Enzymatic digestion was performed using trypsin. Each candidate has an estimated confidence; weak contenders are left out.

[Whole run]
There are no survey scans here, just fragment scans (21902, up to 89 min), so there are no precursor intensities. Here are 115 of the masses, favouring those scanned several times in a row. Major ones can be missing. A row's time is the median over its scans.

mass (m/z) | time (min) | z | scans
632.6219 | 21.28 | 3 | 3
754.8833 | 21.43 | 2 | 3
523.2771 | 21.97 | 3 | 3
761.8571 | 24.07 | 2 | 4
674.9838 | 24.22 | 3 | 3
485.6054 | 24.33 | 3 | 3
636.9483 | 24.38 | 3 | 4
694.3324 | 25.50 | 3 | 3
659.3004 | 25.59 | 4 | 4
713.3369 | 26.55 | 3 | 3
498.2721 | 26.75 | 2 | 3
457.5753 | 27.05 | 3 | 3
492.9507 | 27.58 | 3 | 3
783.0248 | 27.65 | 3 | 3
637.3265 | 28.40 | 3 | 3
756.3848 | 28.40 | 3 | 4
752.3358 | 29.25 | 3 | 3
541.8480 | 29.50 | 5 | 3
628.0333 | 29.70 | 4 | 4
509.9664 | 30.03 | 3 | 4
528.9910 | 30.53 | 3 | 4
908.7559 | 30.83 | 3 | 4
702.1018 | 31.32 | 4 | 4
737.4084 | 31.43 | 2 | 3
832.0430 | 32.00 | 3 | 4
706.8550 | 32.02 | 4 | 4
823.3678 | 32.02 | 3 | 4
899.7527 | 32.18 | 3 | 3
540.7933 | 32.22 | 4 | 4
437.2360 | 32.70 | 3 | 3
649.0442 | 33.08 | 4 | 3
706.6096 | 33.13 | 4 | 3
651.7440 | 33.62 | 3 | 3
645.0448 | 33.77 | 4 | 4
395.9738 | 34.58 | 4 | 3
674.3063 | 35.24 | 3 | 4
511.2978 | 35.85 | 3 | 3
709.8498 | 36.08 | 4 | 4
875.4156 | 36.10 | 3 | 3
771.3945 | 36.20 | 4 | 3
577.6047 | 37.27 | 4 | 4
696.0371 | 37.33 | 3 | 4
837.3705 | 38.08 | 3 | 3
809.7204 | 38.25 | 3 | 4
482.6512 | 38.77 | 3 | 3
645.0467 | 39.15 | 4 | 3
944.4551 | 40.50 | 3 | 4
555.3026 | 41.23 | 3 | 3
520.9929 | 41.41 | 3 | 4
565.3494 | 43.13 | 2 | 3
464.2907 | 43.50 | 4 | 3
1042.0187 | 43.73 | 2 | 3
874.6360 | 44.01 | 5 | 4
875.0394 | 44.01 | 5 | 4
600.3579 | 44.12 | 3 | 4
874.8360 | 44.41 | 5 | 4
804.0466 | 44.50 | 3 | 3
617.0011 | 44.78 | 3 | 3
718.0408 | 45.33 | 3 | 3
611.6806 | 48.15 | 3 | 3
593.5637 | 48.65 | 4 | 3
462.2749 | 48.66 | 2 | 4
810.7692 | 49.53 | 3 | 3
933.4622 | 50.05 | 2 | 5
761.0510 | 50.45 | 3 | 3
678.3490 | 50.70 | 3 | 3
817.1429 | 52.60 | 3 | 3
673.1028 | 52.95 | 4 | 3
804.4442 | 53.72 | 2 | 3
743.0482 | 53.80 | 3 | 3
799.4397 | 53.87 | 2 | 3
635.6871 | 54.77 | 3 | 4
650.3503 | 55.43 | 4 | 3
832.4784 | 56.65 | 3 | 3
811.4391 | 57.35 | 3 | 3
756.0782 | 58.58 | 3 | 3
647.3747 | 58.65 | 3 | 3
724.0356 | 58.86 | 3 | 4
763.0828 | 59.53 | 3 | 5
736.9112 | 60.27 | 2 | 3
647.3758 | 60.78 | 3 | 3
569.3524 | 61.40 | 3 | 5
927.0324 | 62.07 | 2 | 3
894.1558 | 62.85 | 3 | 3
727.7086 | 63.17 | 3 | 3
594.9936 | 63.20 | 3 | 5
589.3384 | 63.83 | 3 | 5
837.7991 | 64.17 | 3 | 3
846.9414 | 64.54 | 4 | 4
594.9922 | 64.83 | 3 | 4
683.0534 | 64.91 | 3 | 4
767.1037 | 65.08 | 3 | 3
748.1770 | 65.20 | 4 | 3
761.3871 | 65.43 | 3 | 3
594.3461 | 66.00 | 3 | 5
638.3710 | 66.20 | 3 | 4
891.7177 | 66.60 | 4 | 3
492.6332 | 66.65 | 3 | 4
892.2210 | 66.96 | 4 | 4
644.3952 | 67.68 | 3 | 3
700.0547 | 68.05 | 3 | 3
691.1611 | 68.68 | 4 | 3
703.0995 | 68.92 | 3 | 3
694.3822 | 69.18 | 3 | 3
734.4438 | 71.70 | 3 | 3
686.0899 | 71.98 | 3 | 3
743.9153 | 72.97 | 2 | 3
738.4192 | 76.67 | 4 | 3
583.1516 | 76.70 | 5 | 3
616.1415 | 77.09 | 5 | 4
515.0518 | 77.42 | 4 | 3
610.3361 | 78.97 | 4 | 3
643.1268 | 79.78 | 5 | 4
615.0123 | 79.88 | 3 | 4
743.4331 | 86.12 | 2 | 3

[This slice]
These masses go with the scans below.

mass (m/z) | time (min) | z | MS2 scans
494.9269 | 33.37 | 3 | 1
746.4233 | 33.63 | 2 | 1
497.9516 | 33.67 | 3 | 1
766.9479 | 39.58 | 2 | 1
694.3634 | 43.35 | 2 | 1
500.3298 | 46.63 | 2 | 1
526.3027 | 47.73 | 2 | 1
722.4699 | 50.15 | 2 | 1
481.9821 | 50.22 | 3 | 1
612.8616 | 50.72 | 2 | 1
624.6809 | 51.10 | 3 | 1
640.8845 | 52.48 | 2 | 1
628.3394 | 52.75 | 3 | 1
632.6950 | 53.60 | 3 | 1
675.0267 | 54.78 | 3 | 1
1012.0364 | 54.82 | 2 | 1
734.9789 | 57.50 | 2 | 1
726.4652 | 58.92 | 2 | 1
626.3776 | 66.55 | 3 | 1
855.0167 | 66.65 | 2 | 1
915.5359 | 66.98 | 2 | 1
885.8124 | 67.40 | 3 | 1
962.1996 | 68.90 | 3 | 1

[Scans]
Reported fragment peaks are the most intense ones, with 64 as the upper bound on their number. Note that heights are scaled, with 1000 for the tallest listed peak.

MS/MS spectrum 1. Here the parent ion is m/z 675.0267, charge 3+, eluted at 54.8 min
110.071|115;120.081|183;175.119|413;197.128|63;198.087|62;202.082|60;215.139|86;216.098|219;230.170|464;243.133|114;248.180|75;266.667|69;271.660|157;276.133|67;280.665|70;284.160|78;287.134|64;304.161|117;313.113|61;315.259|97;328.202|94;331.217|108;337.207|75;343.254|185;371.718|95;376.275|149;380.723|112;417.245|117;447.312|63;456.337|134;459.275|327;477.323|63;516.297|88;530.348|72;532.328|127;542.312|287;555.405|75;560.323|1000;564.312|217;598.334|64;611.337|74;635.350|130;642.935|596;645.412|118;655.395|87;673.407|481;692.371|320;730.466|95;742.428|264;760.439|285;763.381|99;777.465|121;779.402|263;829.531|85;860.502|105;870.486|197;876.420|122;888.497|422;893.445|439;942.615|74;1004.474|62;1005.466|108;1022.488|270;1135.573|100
Peak assignments:
  120.08 F immonium
  175.12 y1
  197.13 internal TL-H2O
  198.09 internal SQ-H2O
  202.08 internal NS
  215.14 internal TL
  216.10 internal SQ
  230.17 cleaved tag
  243.13 internal LE
  276.13 internal GAF
  287.13 y2-NH3
  304.16 y2
  331.22 b1
  417.25 y3
  459.28 b2
  532.33 a3
  542.31 b3-H2O
  560.32 b3
  564.31 y4
  635.35 y5
  645.41 a4
  655.40 b4-H2O
  673.41 b4
  692.37 y6
  742.43 b5-H2O
  760.44 b5
  779.40 y7
  860.50 a6
  870.49 b6-H2O
  876.42 y8-NH3
  888.50 b6
  893.45 y8
  1004.47 y9-H2O
  1005.47 y9-NH3
  1022.49 y9
  1135.57 y10
Suggested sequence: [+229.1629]-TQTLSQLENSGAFIER
Confidence: confident, 99%

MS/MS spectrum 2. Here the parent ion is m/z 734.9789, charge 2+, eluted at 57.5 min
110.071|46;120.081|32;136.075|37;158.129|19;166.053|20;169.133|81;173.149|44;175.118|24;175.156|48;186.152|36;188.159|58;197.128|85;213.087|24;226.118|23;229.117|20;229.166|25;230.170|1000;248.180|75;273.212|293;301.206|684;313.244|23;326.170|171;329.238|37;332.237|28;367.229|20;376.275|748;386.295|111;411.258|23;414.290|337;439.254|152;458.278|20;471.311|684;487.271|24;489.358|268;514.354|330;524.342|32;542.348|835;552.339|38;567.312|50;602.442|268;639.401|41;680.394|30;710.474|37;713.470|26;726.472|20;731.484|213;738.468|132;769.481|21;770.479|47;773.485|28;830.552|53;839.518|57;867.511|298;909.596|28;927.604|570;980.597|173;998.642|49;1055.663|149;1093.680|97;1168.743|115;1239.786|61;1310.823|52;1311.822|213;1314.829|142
Peak assignments:
  169.13 internal PV-CO
  197.13 internal PV
  226.12 internal GAP
  229.12 internal VE
  230.17 cleaved tag
  273.21 a1
  301.21 b1
  326.17 internal PVE
  376.28 y1
  386.30 a2
  414.29 b2
  439.25 internal PVEL
  471.31 b3
  489.36 y2
  514.35 a4
  524.34 b4-H2O
  542.35 b4
  552.34 internal PVELI
  602.44 y3
  639.40 b5
  710.47 a6
  713.47 y4-H2O
  731.48 y4
  738.47 b6
  830.55 y5
  839.52 a7
  867.51 b7
  909.60 y6-H2O
  927.60 y6
  980.60 b8
  998.64 y7
  1055.66 y8
  1093.68 b9
  1168.74 y9
Suggested sequence: [+229.1629]-ALGAPVELIK[+229.1629]
Confidence: confident, 99%

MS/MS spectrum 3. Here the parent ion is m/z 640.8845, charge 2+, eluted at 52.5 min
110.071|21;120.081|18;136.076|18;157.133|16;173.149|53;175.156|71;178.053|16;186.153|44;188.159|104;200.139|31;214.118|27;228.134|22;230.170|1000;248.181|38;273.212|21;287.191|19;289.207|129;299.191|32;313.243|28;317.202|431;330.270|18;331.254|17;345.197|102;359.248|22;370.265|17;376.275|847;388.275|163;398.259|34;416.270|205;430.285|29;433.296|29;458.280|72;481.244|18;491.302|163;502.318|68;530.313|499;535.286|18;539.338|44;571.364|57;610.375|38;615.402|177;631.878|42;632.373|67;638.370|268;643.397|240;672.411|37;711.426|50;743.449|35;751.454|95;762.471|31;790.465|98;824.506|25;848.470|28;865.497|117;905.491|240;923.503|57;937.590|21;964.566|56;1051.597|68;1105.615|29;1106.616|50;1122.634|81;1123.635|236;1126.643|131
Peak assignments:
  120.08 F immonium
  200.14 internal NI-CO
  214.12 internal VN
  228.13 internal NI
  230.17 cleaved tag
  289.21 a1
  317.20 b1
  359.25 y1-NH3
  376.28 y1
  388.28 a2
  398.26 b2-H2O
  416.27 b2
  491.30 y2
  502.32 a3
  530.31 b3
  615.40 a4
  631.88 prec-H2O++
  632.37 prec-NH3++
  638.37 y3
  643.40 b4
  751.45 y4
  762.47 a5
  790.47 b5
  848.47 y5-NH3
  865.50 y5
  905.49 b6
  964.57 y6
Suggested sequence: [+229.1629]-SVNIFDK[+229.1629]
Confidence: confident, 99%
Probable second peptide in the scan: [+229.1629]-DLLTAYK[+229.1629]/2 at m/z 641.39, with b2 458.28, y2 539.34, b3 571.36, y3 610.38, b4 672.41, y4 711.43, b5 743.45, y5 824.51, y6 937.59

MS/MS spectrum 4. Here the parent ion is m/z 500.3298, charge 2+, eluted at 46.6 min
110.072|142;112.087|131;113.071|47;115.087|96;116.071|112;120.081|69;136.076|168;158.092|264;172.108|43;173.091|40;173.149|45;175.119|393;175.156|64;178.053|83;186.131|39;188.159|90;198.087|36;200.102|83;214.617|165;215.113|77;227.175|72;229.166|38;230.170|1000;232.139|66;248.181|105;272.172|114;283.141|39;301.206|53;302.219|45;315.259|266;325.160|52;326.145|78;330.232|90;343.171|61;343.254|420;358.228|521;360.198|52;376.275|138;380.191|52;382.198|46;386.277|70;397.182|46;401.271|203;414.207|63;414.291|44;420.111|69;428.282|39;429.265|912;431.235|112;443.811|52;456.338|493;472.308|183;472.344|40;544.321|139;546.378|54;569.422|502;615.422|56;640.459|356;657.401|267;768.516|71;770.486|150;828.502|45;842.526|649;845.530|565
Peak assignments:
  112.09 R-NH3 immonium
  158.09 y1-NH3
  175.12 y1
  215.11 y2-NH3
  230.17 cleaved tag
  232.14 y2
  315.26 a1
  343.17 y3-NH3
  343.25 b1
  360.20 y3
  414.21 y4-NH3
  431.24 y4
  456.34 b2
  544.32 y5
  569.42 b3
  640.46 b4
  657.40 y6
  768.52 b5
Suggested sequence: [+229.1629]-LLLAQGR
Confidence: confident, 99%

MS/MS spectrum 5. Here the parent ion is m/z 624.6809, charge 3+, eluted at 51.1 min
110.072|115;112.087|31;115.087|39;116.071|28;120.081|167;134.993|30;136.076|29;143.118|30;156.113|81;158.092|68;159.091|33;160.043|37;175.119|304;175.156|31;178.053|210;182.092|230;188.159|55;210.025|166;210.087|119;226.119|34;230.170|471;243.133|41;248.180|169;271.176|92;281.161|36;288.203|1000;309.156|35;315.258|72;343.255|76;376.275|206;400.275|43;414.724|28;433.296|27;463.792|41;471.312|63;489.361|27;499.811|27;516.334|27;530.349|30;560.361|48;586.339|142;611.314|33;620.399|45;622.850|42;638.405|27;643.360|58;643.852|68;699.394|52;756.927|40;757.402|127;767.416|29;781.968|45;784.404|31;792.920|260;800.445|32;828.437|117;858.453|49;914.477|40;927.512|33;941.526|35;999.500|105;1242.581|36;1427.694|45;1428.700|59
Peak assignments:
  112.09 R-NH3 immonium
  120.08 F immonium
  158.09 y1-NH3
  175.12 y1
  226.12 internal QP
  230.17 cleaved tag
  271.18 y2-NH3
  288.20 y2
  315.26 a1
  343.26 b1
  400.28 b2
  471.31 b3
  586.34 b4
  611.31 y5-NH3
  622.85 b10++
  643.36 b5
  643.85 y11++
  757.40 b6
  767.42 y6-NH3
  784.40 b13-NH3++
  792.92 b13++
  800.45 a7
  828.44 b7
  914.48 y7-NH3
  941.53 b8
Suggested sequence: [+229.1629]-LGADGNALFRQPDLR
Confidence: confident, 99%

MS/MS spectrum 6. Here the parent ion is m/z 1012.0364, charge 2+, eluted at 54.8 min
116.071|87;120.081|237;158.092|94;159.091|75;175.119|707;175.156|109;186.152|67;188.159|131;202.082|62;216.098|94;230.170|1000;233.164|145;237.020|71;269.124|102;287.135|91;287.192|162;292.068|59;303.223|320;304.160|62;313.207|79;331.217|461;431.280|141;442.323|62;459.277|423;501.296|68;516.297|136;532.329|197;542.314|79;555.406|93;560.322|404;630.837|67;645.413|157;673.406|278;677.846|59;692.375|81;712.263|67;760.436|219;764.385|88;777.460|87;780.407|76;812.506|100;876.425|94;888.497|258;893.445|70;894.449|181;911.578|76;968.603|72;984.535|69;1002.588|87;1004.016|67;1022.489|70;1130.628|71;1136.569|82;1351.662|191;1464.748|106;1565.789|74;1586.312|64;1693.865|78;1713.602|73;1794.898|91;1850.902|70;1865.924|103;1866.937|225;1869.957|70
The same neutral mass as scan 1, in a different charge state and at about the same time. Shared peaks include scan 1's b4, b5, b6, y1, y2, y6, y8 and y9.
Peak assignments:
  120.08 F immonium
  158.09 y1-NH3
  175.12 y1
  202.08 internal NS
  216.10 internal SQ
  230.17 cleaved tag
  287.14 y2-NH3
  303.22 a1
  304.16 y2
  331.22 b1
  431.28 a2
  459.28 b2
  532.33 a3
  542.31 b3-H2O
  560.32 b3
  645.41 a4
  673.41 b4
  692.38 y6
  760.44 b5
  876.43 y8-NH3
  888.50 b6
  893.45 y8
  1022.49 y9
  1130.63 b8
Suggested sequence: [+229.1629]-TQTLSQLENSGAFIER
Confidence: confident, 99%

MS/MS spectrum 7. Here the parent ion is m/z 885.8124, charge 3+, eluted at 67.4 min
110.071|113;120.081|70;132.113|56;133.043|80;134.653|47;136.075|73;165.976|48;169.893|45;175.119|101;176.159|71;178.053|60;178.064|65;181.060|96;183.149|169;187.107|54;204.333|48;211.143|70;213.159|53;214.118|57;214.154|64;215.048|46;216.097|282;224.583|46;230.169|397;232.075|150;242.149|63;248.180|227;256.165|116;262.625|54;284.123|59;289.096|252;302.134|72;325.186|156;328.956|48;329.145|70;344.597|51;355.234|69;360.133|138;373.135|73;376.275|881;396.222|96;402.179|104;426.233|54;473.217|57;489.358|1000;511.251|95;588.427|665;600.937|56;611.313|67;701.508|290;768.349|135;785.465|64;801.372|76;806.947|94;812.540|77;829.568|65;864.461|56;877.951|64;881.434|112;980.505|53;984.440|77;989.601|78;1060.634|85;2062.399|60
Peak assignments:
  133.04 C(cam) immonium
  183.15 internal PL-CO
  187.11 internal VS
  211.14 internal PL
  213.16 internal LV
  214.15 internal QL-CO
  216.10 b2
  230.17 cleaved tag
  232.08 internal AC[+57.0215]
  242.15 internal QL
  284.12 internal VSD-H2O
  289.10 internal C[+57.0215]Q
  302.13 internal VSD
  325.19 internal PLN
  360.13 internal AC[+57.0215]Q
  373.14 internal DQE
  376.28 y1
  396.22 internal PLNA
  402.18 internal C[+57.0215]QL
  426.23 b4
  473.22 internal AC[+57.0215]QL
  489.36 y2
  511.25 internal PLNAD
  588.43 y3
  611.31 b6
  701.51 y4
  812.54 y5-NH3
  829.57 y5
  989.60 y6
  1060.63 y7
Suggested sequence: SQPLNADQELVSDVVAC[+57.0215]QLVIK[+229.1629]
Confidence: fairly confident, 90%

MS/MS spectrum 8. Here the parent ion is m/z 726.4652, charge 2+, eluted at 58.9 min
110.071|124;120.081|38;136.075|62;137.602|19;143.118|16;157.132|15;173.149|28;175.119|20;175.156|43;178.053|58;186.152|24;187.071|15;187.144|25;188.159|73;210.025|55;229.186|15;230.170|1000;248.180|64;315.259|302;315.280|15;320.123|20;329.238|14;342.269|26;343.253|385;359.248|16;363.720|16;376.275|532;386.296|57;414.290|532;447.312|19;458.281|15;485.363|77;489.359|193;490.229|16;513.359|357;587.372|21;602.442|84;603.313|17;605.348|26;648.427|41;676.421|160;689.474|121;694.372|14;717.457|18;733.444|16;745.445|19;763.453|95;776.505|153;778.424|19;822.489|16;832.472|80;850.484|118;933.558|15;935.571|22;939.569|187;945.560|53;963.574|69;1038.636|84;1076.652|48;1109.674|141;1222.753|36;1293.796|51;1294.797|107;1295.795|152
Peak assignments:
  136.08 Y immonium
  230.17 cleaved tag
  315.26 a1
  343.25 b1
  359.25 y1-NH3
  376.28 y1
  386.30 a2
  414.29 b2
  485.36 a3
  489.36 y2
  513.36 b3
  602.44 y3
  648.43 a4
  676.42 b4
  689.47 y4
  717.46 prec-H2O++
  745.45 b5-H2O
  763.45 b5
  776.51 y5
  822.49 a6
  832.47 b6-H2O
  850.48 b6
  935.57 a7
  939.57 y6
  945.56 b7-H2O
  963.57 b7
  1038.64 y7
  1076.65 b8
  1109.67 y8
Suggested sequence: [+229.1629]-IAVYSSLIK[+229.1629]
Confidence: confident, 99%

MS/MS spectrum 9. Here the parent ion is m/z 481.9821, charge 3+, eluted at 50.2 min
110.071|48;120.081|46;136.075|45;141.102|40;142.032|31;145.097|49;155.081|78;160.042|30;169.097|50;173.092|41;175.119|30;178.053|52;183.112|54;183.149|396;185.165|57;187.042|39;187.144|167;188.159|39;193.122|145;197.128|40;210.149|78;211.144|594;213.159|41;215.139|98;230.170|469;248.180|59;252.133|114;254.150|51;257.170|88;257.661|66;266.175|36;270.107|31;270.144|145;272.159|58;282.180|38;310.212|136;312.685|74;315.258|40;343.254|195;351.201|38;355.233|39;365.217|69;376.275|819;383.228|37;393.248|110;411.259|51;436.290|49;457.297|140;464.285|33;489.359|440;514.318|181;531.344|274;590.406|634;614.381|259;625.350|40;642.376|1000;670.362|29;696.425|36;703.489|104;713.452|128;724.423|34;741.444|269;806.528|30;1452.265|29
Peak assignments:
  185.17 internal VI-CO
  187.14 internal IT-CO
  197.13 internal IT-H2O
  213.16 internal VI
  215.14 internal IT
  230.17 cleaved tag
  315.26 a1
  343.25 b1
  376.28 y1
  457.30 b2
  489.36 y2
  514.32 b3
  590.41 y3
  614.38 a4
  625.35 b4-NH3
  642.38 b4
  703.49 y4
  713.45 a5
  724.42 b5-NH3
  741.44 b5
Suggested sequence: [+229.1629]-INGQVITIK[+229.1629]
Confidence: confident, 99%

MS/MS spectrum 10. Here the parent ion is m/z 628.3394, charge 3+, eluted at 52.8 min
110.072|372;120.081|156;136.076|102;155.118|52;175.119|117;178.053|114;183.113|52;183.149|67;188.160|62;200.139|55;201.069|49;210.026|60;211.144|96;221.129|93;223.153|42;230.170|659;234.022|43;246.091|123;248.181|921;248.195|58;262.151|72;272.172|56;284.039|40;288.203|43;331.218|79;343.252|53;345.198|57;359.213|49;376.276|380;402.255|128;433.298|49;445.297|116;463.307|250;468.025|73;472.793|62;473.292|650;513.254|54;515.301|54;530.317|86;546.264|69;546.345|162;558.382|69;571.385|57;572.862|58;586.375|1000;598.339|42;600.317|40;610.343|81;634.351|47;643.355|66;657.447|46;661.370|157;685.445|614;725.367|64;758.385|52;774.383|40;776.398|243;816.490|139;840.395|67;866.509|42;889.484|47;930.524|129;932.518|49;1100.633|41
Peak assignments:
  223.15 y2-H2O++
  230.17 cleaved tag
  246.09 internal MN
  331.22 b1
  376.28 y1
  402.26 b2
  445.30 a3
  463.31 y2
  473.29 b3
  546.35 y3-CH4SO
  558.38 a4
  586.38 b4
  610.34 y3
  657.45 a5
  661.37 y4-CH4SO
  685.45 b5
  725.37 y4
  776.40 y5-CH4SO
  816.49 b6
  840.40 y5
  889.48 y6-CH4SO
  930.52 b7
Suggested sequence: [+229.1629]-TAALVMNIDDM[+15.9949]SK[+229.1629]
Confidence: confident, 99%

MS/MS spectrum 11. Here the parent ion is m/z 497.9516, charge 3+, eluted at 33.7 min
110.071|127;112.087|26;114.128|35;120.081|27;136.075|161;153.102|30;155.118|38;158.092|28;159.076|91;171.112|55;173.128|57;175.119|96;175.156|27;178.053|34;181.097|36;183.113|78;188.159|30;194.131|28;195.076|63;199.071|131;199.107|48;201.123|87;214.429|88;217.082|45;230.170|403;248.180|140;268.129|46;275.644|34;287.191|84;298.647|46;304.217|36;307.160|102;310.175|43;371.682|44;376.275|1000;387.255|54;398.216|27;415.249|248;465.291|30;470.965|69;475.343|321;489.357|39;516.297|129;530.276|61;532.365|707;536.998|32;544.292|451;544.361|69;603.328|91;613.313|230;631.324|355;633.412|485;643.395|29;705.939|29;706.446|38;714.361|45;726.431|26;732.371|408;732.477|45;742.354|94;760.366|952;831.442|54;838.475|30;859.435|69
Peak assignments:
  159.08 internal TG
  173.13 internal VT-CO
  183.11 internal VT-H2O
  199.07 internal ES-H2O
  201.12 internal VT
  217.08 internal ES
  230.17 cleaved tag
  287.19 b1
  376.28 y1
  387.26 a2
  415.25 b2
  475.34 y2
  516.30 a3
  532.37 y3
  544.29 b3
  603.33 y9++
  613.31 b4-H2O
  631.32 b4
  633.41 y4
  732.37 a5
  732.48 y5
  742.35 b5-H2O
  760.37 b5
  831.44 a6
  859.44 b6
Suggested sequence: [+229.1629]-GQESEVTGVK[+229.1629]
Confidence: confident, 99%

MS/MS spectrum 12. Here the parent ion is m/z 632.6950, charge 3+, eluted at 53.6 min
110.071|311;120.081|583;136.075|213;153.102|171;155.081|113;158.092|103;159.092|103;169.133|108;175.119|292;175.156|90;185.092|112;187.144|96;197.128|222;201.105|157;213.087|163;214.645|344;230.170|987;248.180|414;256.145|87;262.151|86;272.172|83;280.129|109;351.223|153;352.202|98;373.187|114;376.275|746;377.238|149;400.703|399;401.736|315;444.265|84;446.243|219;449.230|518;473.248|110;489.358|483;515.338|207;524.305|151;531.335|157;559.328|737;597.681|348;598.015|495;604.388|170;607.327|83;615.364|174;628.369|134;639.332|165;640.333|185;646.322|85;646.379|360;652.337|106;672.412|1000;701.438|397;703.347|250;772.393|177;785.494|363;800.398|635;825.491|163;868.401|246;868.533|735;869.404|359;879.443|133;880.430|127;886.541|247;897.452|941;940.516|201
Peak assignments:
  158.09 y1-NH3
  175.12 y1
  230.17 cleaved tag
  400.70 y8++
  446.24 b2
  449.23 y9++
  531.34 a3
  559.33 b3
  646.32 y6
  672.41 b4
  703.35 y7
  785.49 b5
  800.40 y8
  868.53 b6-H2O
  879.44 y9-H2O
  880.43 y9-NH3
  886.54 b6
  897.45 y9
Suggested sequence: [+229.1629]-ESILLTIPPGSQAGQR
Confidence: confident, 99%

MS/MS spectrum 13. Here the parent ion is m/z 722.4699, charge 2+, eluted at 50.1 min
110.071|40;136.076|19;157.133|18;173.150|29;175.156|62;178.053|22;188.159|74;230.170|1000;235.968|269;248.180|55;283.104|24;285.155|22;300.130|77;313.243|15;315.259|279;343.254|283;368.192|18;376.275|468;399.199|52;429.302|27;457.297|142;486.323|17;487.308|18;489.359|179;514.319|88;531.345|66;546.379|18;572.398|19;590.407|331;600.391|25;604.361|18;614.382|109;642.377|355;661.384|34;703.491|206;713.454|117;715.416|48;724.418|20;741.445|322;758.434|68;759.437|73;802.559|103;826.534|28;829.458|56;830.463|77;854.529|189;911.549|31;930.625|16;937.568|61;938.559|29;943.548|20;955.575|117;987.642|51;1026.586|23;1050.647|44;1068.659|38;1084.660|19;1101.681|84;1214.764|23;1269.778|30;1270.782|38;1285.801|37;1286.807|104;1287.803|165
The same neutral mass as scan 9, in a different charge state and at about the same time. Recurring here: scan 9's b2, b3, b4, b5, y1, y2, y3 and y4.
Peak assignments:
  230.17 cleaved tag
  285.16 internal GQV
  300.13 internal NGQ
  315.26 a1
  343.25 b1
  376.28 y1
  399.20 internal NGQV
  429.30 a2
  457.30 b2
  486.32 a3
  489.36 y2
  514.32 b3
  572.40 y3-H2O
  590.41 y3
  614.38 a4
  642.38 b4
  703.49 y4
  713.45 a5
  724.42 b5-NH3
  741.45 b5
  802.56 y5
  826.53 a6
  854.53 b6
  930.63 y6
  937.57 b7-H2O
  955.58 b7
  987.64 y7
  1050.65 b8-H2O
  1068.66 b8
  1084.66 y8-NH3
  1101.68 y8
Suggested sequence: [+229.1629]-INGQVITIK[+229.1629]
Confidence: confident, 99%

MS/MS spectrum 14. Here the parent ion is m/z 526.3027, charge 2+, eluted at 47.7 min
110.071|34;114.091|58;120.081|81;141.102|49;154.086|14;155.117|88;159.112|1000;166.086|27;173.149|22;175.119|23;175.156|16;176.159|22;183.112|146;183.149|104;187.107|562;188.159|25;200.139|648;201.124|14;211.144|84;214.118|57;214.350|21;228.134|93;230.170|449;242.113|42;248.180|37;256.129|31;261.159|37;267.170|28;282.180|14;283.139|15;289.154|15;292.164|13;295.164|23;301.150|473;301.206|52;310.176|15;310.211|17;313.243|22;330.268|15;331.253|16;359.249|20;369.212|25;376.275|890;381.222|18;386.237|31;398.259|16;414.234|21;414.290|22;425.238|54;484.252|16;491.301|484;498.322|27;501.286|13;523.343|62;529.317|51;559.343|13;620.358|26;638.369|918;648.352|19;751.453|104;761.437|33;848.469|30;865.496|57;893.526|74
Against scan 3, the neutral mass is about 229.16 Da lighter. Shared peaks include scan 3's y1, y2, y3, y4 and y5. Shifted by that mass: that scan's b2 to 187.11, b3 to 301.15, b4 to 414.23.
Peak assignments:
  120.08 F immonium
  159.11 a2
  187.11 b2
  200.14 internal NI-CO
  214.12 internal VN
  228.13 internal NI
  230.17 cleaved tag
  261.16 internal IF
  283.14 b3-H2O
  301.15 b3
  359.25 y1-NH3
  376.28 y1
  386.24 a4
  414.23 b4
  491.30 y2
  620.36 y3-H2O
  638.37 y3
  751.45 y4
  848.47 y5-NH3
  865.50 y5
Suggested sequence: SVNIFDK[+229.1629]
Confidence: confident, 98%

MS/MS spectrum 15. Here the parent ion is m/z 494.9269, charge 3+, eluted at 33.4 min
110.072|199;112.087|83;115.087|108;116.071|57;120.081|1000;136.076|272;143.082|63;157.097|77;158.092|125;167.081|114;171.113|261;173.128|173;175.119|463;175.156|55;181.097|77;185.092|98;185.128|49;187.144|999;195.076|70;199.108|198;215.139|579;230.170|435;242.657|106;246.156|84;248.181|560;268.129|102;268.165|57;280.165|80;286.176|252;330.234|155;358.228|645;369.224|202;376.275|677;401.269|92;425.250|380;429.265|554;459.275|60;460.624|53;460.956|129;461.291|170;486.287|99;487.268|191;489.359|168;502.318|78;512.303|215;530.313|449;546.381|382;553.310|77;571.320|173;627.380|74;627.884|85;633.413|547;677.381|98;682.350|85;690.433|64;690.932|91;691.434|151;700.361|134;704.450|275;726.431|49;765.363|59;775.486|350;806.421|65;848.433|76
Peak assignments: -
Suggested sequence: unassigned

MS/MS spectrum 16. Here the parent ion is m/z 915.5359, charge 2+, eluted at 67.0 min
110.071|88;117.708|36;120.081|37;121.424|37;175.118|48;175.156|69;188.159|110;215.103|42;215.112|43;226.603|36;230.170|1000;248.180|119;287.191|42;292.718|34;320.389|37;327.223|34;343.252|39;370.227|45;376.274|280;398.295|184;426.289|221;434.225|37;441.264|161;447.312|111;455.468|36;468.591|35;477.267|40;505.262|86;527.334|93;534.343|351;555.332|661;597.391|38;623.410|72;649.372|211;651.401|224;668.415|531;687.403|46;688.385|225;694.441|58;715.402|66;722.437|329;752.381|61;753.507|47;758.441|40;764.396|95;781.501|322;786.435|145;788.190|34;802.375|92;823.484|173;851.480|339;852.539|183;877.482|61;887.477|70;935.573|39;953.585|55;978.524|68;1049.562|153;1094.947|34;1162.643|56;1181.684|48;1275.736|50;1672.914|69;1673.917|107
Peak assignments: -
Suggested sequence: no confident match

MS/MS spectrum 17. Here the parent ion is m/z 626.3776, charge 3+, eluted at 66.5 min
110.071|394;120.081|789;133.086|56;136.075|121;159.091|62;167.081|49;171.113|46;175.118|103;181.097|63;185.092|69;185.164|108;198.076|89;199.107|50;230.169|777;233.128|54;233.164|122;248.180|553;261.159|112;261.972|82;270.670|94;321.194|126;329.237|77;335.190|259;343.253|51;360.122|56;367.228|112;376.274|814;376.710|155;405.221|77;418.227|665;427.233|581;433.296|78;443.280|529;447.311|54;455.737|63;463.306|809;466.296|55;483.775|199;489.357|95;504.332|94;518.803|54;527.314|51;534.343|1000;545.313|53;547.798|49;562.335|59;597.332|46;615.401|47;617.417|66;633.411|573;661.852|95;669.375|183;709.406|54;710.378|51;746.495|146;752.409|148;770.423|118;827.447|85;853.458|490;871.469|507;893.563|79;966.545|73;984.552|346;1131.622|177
Peak assignments:
  120.08 F immonium
  171.11 internal VA
  230.17 cleaved tag
  233.16 internal LF-CO
  261.16 internal LF
  329.24 b1
  376.27 y1
  443.28 b2
  463.31 y2
  534.34 y3
  615.40 y4-H2O
  633.41 y4
  669.38 b4
  709.41 y11-NH3++
  746.50 y5
  752.41 b5-H2O
  770.42 b5
  853.46 b6-H2O
  871.47 b6
  893.56 y6
  966.55 b7-H2O
  984.55 b7
  1131.62 b8
Suggested sequence: [+229.1629]-VNPETTLFLVASK[+229.1629]
Confidence: confident, 99%

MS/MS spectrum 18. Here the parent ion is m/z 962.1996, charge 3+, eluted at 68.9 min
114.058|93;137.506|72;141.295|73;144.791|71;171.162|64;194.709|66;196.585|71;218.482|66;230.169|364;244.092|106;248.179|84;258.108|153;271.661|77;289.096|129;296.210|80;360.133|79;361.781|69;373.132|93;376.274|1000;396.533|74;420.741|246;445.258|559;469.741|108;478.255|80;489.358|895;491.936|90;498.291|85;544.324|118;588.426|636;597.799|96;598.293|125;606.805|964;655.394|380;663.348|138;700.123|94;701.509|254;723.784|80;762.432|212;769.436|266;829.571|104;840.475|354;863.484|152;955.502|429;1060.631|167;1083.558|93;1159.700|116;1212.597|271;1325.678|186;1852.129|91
Against scan 7, the neutral mass is about 229.16 Da heavier. Recurring here: scan 7's y1, y2, y3, y4, y5 and y7. Shifted by that mass: that scan's b2 to 445.26, b4 to 655.39, b6 to 840.48.
Peak assignments:
  230.17 cleaved tag
  244.09 internal DQ
  258.11 internal QE
  289.10 internal C[+57.0215]Q
  360.13 internal AC[+57.0215]Q
  373.13 internal DQE
  376.27 y1
  445.26 b2
  489.36 y2
  588.43 y3
  655.39 b4
  701.51 y4
  769.44 b5
  829.57 y5
  840.48 b6
  955.50 b7
  1060.63 y7
  1083.56 b8
  1159.70 y8
  1212.60 b9
  1325.68 b10
Suggested sequence: [+229.1629]-SQPLNADQELVSDVVAC[+57.0215]QLVIK[+229.1629]
Confidence: confident, 99%

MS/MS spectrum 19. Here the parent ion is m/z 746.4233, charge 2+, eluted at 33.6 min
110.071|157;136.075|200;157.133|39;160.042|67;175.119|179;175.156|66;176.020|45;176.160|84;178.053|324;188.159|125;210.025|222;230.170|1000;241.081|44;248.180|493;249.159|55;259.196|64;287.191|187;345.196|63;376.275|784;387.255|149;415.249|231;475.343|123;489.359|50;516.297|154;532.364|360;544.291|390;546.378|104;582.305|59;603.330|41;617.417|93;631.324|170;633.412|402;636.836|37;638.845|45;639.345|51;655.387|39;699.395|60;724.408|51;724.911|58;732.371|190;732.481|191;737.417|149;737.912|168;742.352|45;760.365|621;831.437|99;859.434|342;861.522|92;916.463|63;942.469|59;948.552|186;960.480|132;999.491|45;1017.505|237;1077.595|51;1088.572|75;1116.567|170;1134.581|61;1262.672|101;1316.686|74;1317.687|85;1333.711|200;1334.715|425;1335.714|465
Same neutral mass as scan 11, in a different charge state and at about the same time. The peaks in common include that scan's b5, b6, y1, y2, y3, y4, y5 and y9++.
Peak assignments:
  230.17 cleaved tag
  259.20 a1
  287.19 b1
  376.28 y1
  387.26 a2
  415.25 b2
  475.34 y2
  516.30 a3
  532.36 y3
  544.29 b3
  603.33 y9++
  631.32 b4
  633.41 y4
  732.37 a5
  732.48 y5
  737.42 prec-H2O++
  737.91 prec-NH3++
  742.35 b5-H2O
  760.37 b5
  831.44 a6
  859.43 b6
  861.52 y6
  942.47 b7-H2O
  948.55 y7
  960.48 b7
  999.49 b8-H2O
  1017.51 b8
  1077.60 y8
  1088.57 a9
  1116.57 b9
Suggested sequence: [+229.1629]-GQESEVTGVK[+229.1629]
Confidence: confident, 99%

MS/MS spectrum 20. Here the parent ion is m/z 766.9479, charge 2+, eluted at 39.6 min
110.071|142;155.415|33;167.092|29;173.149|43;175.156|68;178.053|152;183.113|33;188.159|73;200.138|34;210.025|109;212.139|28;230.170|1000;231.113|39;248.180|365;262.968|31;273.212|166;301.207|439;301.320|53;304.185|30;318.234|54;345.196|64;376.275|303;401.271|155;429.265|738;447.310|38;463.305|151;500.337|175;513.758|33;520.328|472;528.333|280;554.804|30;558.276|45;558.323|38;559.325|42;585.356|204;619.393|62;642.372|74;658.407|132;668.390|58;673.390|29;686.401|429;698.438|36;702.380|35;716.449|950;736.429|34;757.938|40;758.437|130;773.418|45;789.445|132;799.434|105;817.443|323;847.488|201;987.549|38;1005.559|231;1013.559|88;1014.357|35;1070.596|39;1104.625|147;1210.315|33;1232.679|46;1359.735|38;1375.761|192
Peak assignments:
  230.17 cleaved tag
  273.21 a1
  301.21 b1
  376.28 y1
  401.27 a2
  429.27 b2
  463.31 y2
  500.34 a3
  520.33 y3
  528.33 b3
  585.36 b4
  619.39 y4
  658.41 a5
  668.39 b5-H2O
  686.40 b5
  698.44 y5-H2O
  716.45 y5
  757.94 prec-H2O++
  758.44 prec-NH3++
  789.45 a6
  799.43 b6-H2O
  817.44 b6
  847.49 y6
  987.55 y8-H2O
  1005.56 y8
  1013.56 b8
  1104.63 y9
  1232.68 y10
Suggested sequence: [+229.1629]-AQVGTMPVGSK[+229.1629]
Confidence: confident, 99%

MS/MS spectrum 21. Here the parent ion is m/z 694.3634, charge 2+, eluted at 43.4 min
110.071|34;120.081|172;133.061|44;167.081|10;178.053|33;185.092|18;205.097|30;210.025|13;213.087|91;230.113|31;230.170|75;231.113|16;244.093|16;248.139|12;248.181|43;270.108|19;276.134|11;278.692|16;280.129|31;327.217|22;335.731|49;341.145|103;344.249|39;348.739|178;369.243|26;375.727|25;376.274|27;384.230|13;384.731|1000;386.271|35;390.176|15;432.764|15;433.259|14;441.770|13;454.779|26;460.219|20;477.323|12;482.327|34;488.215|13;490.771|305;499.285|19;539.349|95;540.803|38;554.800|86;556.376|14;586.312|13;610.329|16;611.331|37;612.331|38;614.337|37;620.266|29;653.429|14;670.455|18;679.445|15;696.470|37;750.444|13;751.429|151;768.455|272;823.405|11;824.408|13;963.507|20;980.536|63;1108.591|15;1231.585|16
Peak assignments:
  120.08 F immonium
  133.06 y2
  185.09 internal PD-CO
  205.10 internal FG
  213.09 internal PD
  230.17 cleaved tag
  244.09 internal DQ
  248.14 internal QF-CO
  270.11 internal GPD
  276.13 internal QF
  280.13 y3
  341.15 internal PDQ
  375.73 b5-H2O++
  384.73 b5++
  386.27 b1
  390.18 y4-H2O
  433.26 b6++
  482.33 b2-NH3
  488.22 internal PDQF
  490.77 b7++
  539.35 b3-NH3
  554.80 b8++
  556.38 b3
  620.27 y6
  653.43 b4
  750.44 b5-H2O
  751.43 b5-NH3
  768.46 b5
  963.51 b7-NH3
  980.54 b7
  1108.59 b8
Suggested sequence: [+229.1629]-RLGPDPDQFGG
Confidence: confident, 99%

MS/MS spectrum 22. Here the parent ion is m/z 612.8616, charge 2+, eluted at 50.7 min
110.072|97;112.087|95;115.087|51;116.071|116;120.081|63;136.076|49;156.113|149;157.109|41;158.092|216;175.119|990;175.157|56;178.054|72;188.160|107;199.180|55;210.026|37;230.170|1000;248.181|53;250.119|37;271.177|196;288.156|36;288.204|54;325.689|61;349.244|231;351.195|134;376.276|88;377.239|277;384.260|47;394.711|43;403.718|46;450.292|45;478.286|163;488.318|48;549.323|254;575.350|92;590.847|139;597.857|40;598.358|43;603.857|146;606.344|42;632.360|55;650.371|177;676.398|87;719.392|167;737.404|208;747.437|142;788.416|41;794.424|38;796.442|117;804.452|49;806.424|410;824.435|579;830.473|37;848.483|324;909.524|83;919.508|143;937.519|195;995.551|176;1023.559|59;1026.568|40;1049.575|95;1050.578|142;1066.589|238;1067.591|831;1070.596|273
Peak assignments:
  112.09 R-NH3 immonium
  120.08 F immonium
  157.11 y1-H2O
  158.09 y1-NH3
  175.12 y1
  230.17 cleaved tag
  271.18 y2-NH3
  288.16 internal SSL
  288.20 y2
  349.24 a1
  377.24 b1
  384.26 y3-NH3
  450.29 a2
  478.29 b2
  488.32 y4
  549.32 b3
  575.35 y5
  603.86 prec-H2O++
  632.36 b4-H2O
  650.37 b4
  676.40 y6
  719.39 b5-H2O
  737.40 b5
  747.44 y7
  796.44 a6
  806.42 b6-H2O
  824.44 b6
  830.47 y8-H2O
  848.48 y8
  909.52 a7
  919.51 b7-H2O
  937.52 b7
Suggested sequence: [+229.1629]-FTATSSLLR
Confidence: confident, 99%

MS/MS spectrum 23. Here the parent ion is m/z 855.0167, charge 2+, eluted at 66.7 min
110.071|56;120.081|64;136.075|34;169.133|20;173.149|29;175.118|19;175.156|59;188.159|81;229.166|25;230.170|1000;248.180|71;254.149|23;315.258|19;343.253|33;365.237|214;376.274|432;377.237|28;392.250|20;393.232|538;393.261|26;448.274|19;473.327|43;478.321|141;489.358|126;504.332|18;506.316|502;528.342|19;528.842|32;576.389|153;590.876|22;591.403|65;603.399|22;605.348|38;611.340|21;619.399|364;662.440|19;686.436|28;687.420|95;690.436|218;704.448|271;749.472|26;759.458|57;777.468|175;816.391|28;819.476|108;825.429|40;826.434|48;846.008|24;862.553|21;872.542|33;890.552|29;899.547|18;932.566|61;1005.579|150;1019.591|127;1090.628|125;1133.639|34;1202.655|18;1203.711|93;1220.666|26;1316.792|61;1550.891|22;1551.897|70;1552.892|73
Peak assignments:
  136.08 Y immonium
  230.17 cleaved tag
  365.24 a1
  376.27 y1
  393.23 b1
  478.32 a2
  489.36 y2
  506.32 b2
  576.39 y3
  591.40 a3
  619.40 b3
  662.44 a4
  686.44 y4-H2O
  687.42 y4-NH3
  690.44 b4
  704.45 y4
  749.47 a5
  759.46 b5-H2O
  777.47 b5
  819.48 y5
  846.01 prec-H2O++
  862.55 a6
  872.54 b6-H2O
  890.55 b6
  932.57 y6
  1005.58 b7
  1019.59 y7
  1090.63 y8
  1133.64 b8
  1202.66 b9-H2O
  1203.71 y9
  1220.67 b9
  1316.79 y10
Suggested sequence: [+229.1629]-YLLASLDQSLK[+229.1629]
Confidence: confident, 99%

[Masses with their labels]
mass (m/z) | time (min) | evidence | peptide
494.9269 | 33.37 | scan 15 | no label
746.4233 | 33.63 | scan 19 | [+229.1629]-GQESEVTGVK[+229.1629]
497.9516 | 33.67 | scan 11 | [+229.1629]-GQESEVTGVK[+229.1629]
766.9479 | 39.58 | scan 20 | [+229.1629]-AQVGTMPVGSK[+229.1629]
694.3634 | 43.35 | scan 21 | [+229.1629]-RLGPDPDQFGG
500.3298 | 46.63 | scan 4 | [+229.1629]-LLLAQGR
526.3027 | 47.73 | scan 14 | SVNIFDK[+229.1629]
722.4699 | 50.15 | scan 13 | [+229.1629]-INGQVITIK[+229.1629]
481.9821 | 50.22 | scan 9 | [+229.1629]-INGQVITIK[+229.1629]
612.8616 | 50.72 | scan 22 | [+229.1629]-FTATSSLLR
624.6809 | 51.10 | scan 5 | [+229.1629]-LGADGNALFRQPDLR
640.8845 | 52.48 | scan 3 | [+229.1629]-SVNIFDK[+229.1629]
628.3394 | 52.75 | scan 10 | [+229.1629]-TAALVMNIDDM[+15.9949]SK[+229.1629]
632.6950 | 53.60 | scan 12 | [+229.1629]-ESILLTIPPGSQAGQR
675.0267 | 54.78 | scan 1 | [+229.1629]-TQTLSQLENSGAFIER
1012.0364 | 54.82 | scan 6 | [+229.1629]-TQTLSQLENSGAFIER
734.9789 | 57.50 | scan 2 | [+229.1629]-ALGAPVELIK[+229.1629]
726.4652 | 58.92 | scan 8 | [+229.1629]-IAVYSSLIK[+229.1629]
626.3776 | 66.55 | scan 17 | [+229.1629]-VNPETTLFLVASK[+229.1629]
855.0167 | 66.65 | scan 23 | [+229.1629]-YLLASLDQSLK[+229.1629]
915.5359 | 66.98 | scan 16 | no label
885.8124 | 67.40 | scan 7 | SQPLNADQELVSDVVAC[+57.0215]QLVIK[+229.1629]
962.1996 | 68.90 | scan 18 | [+229.1629]-SQPLNADQELVSDVVAC[+57.0215]QLVIK[+229.1629]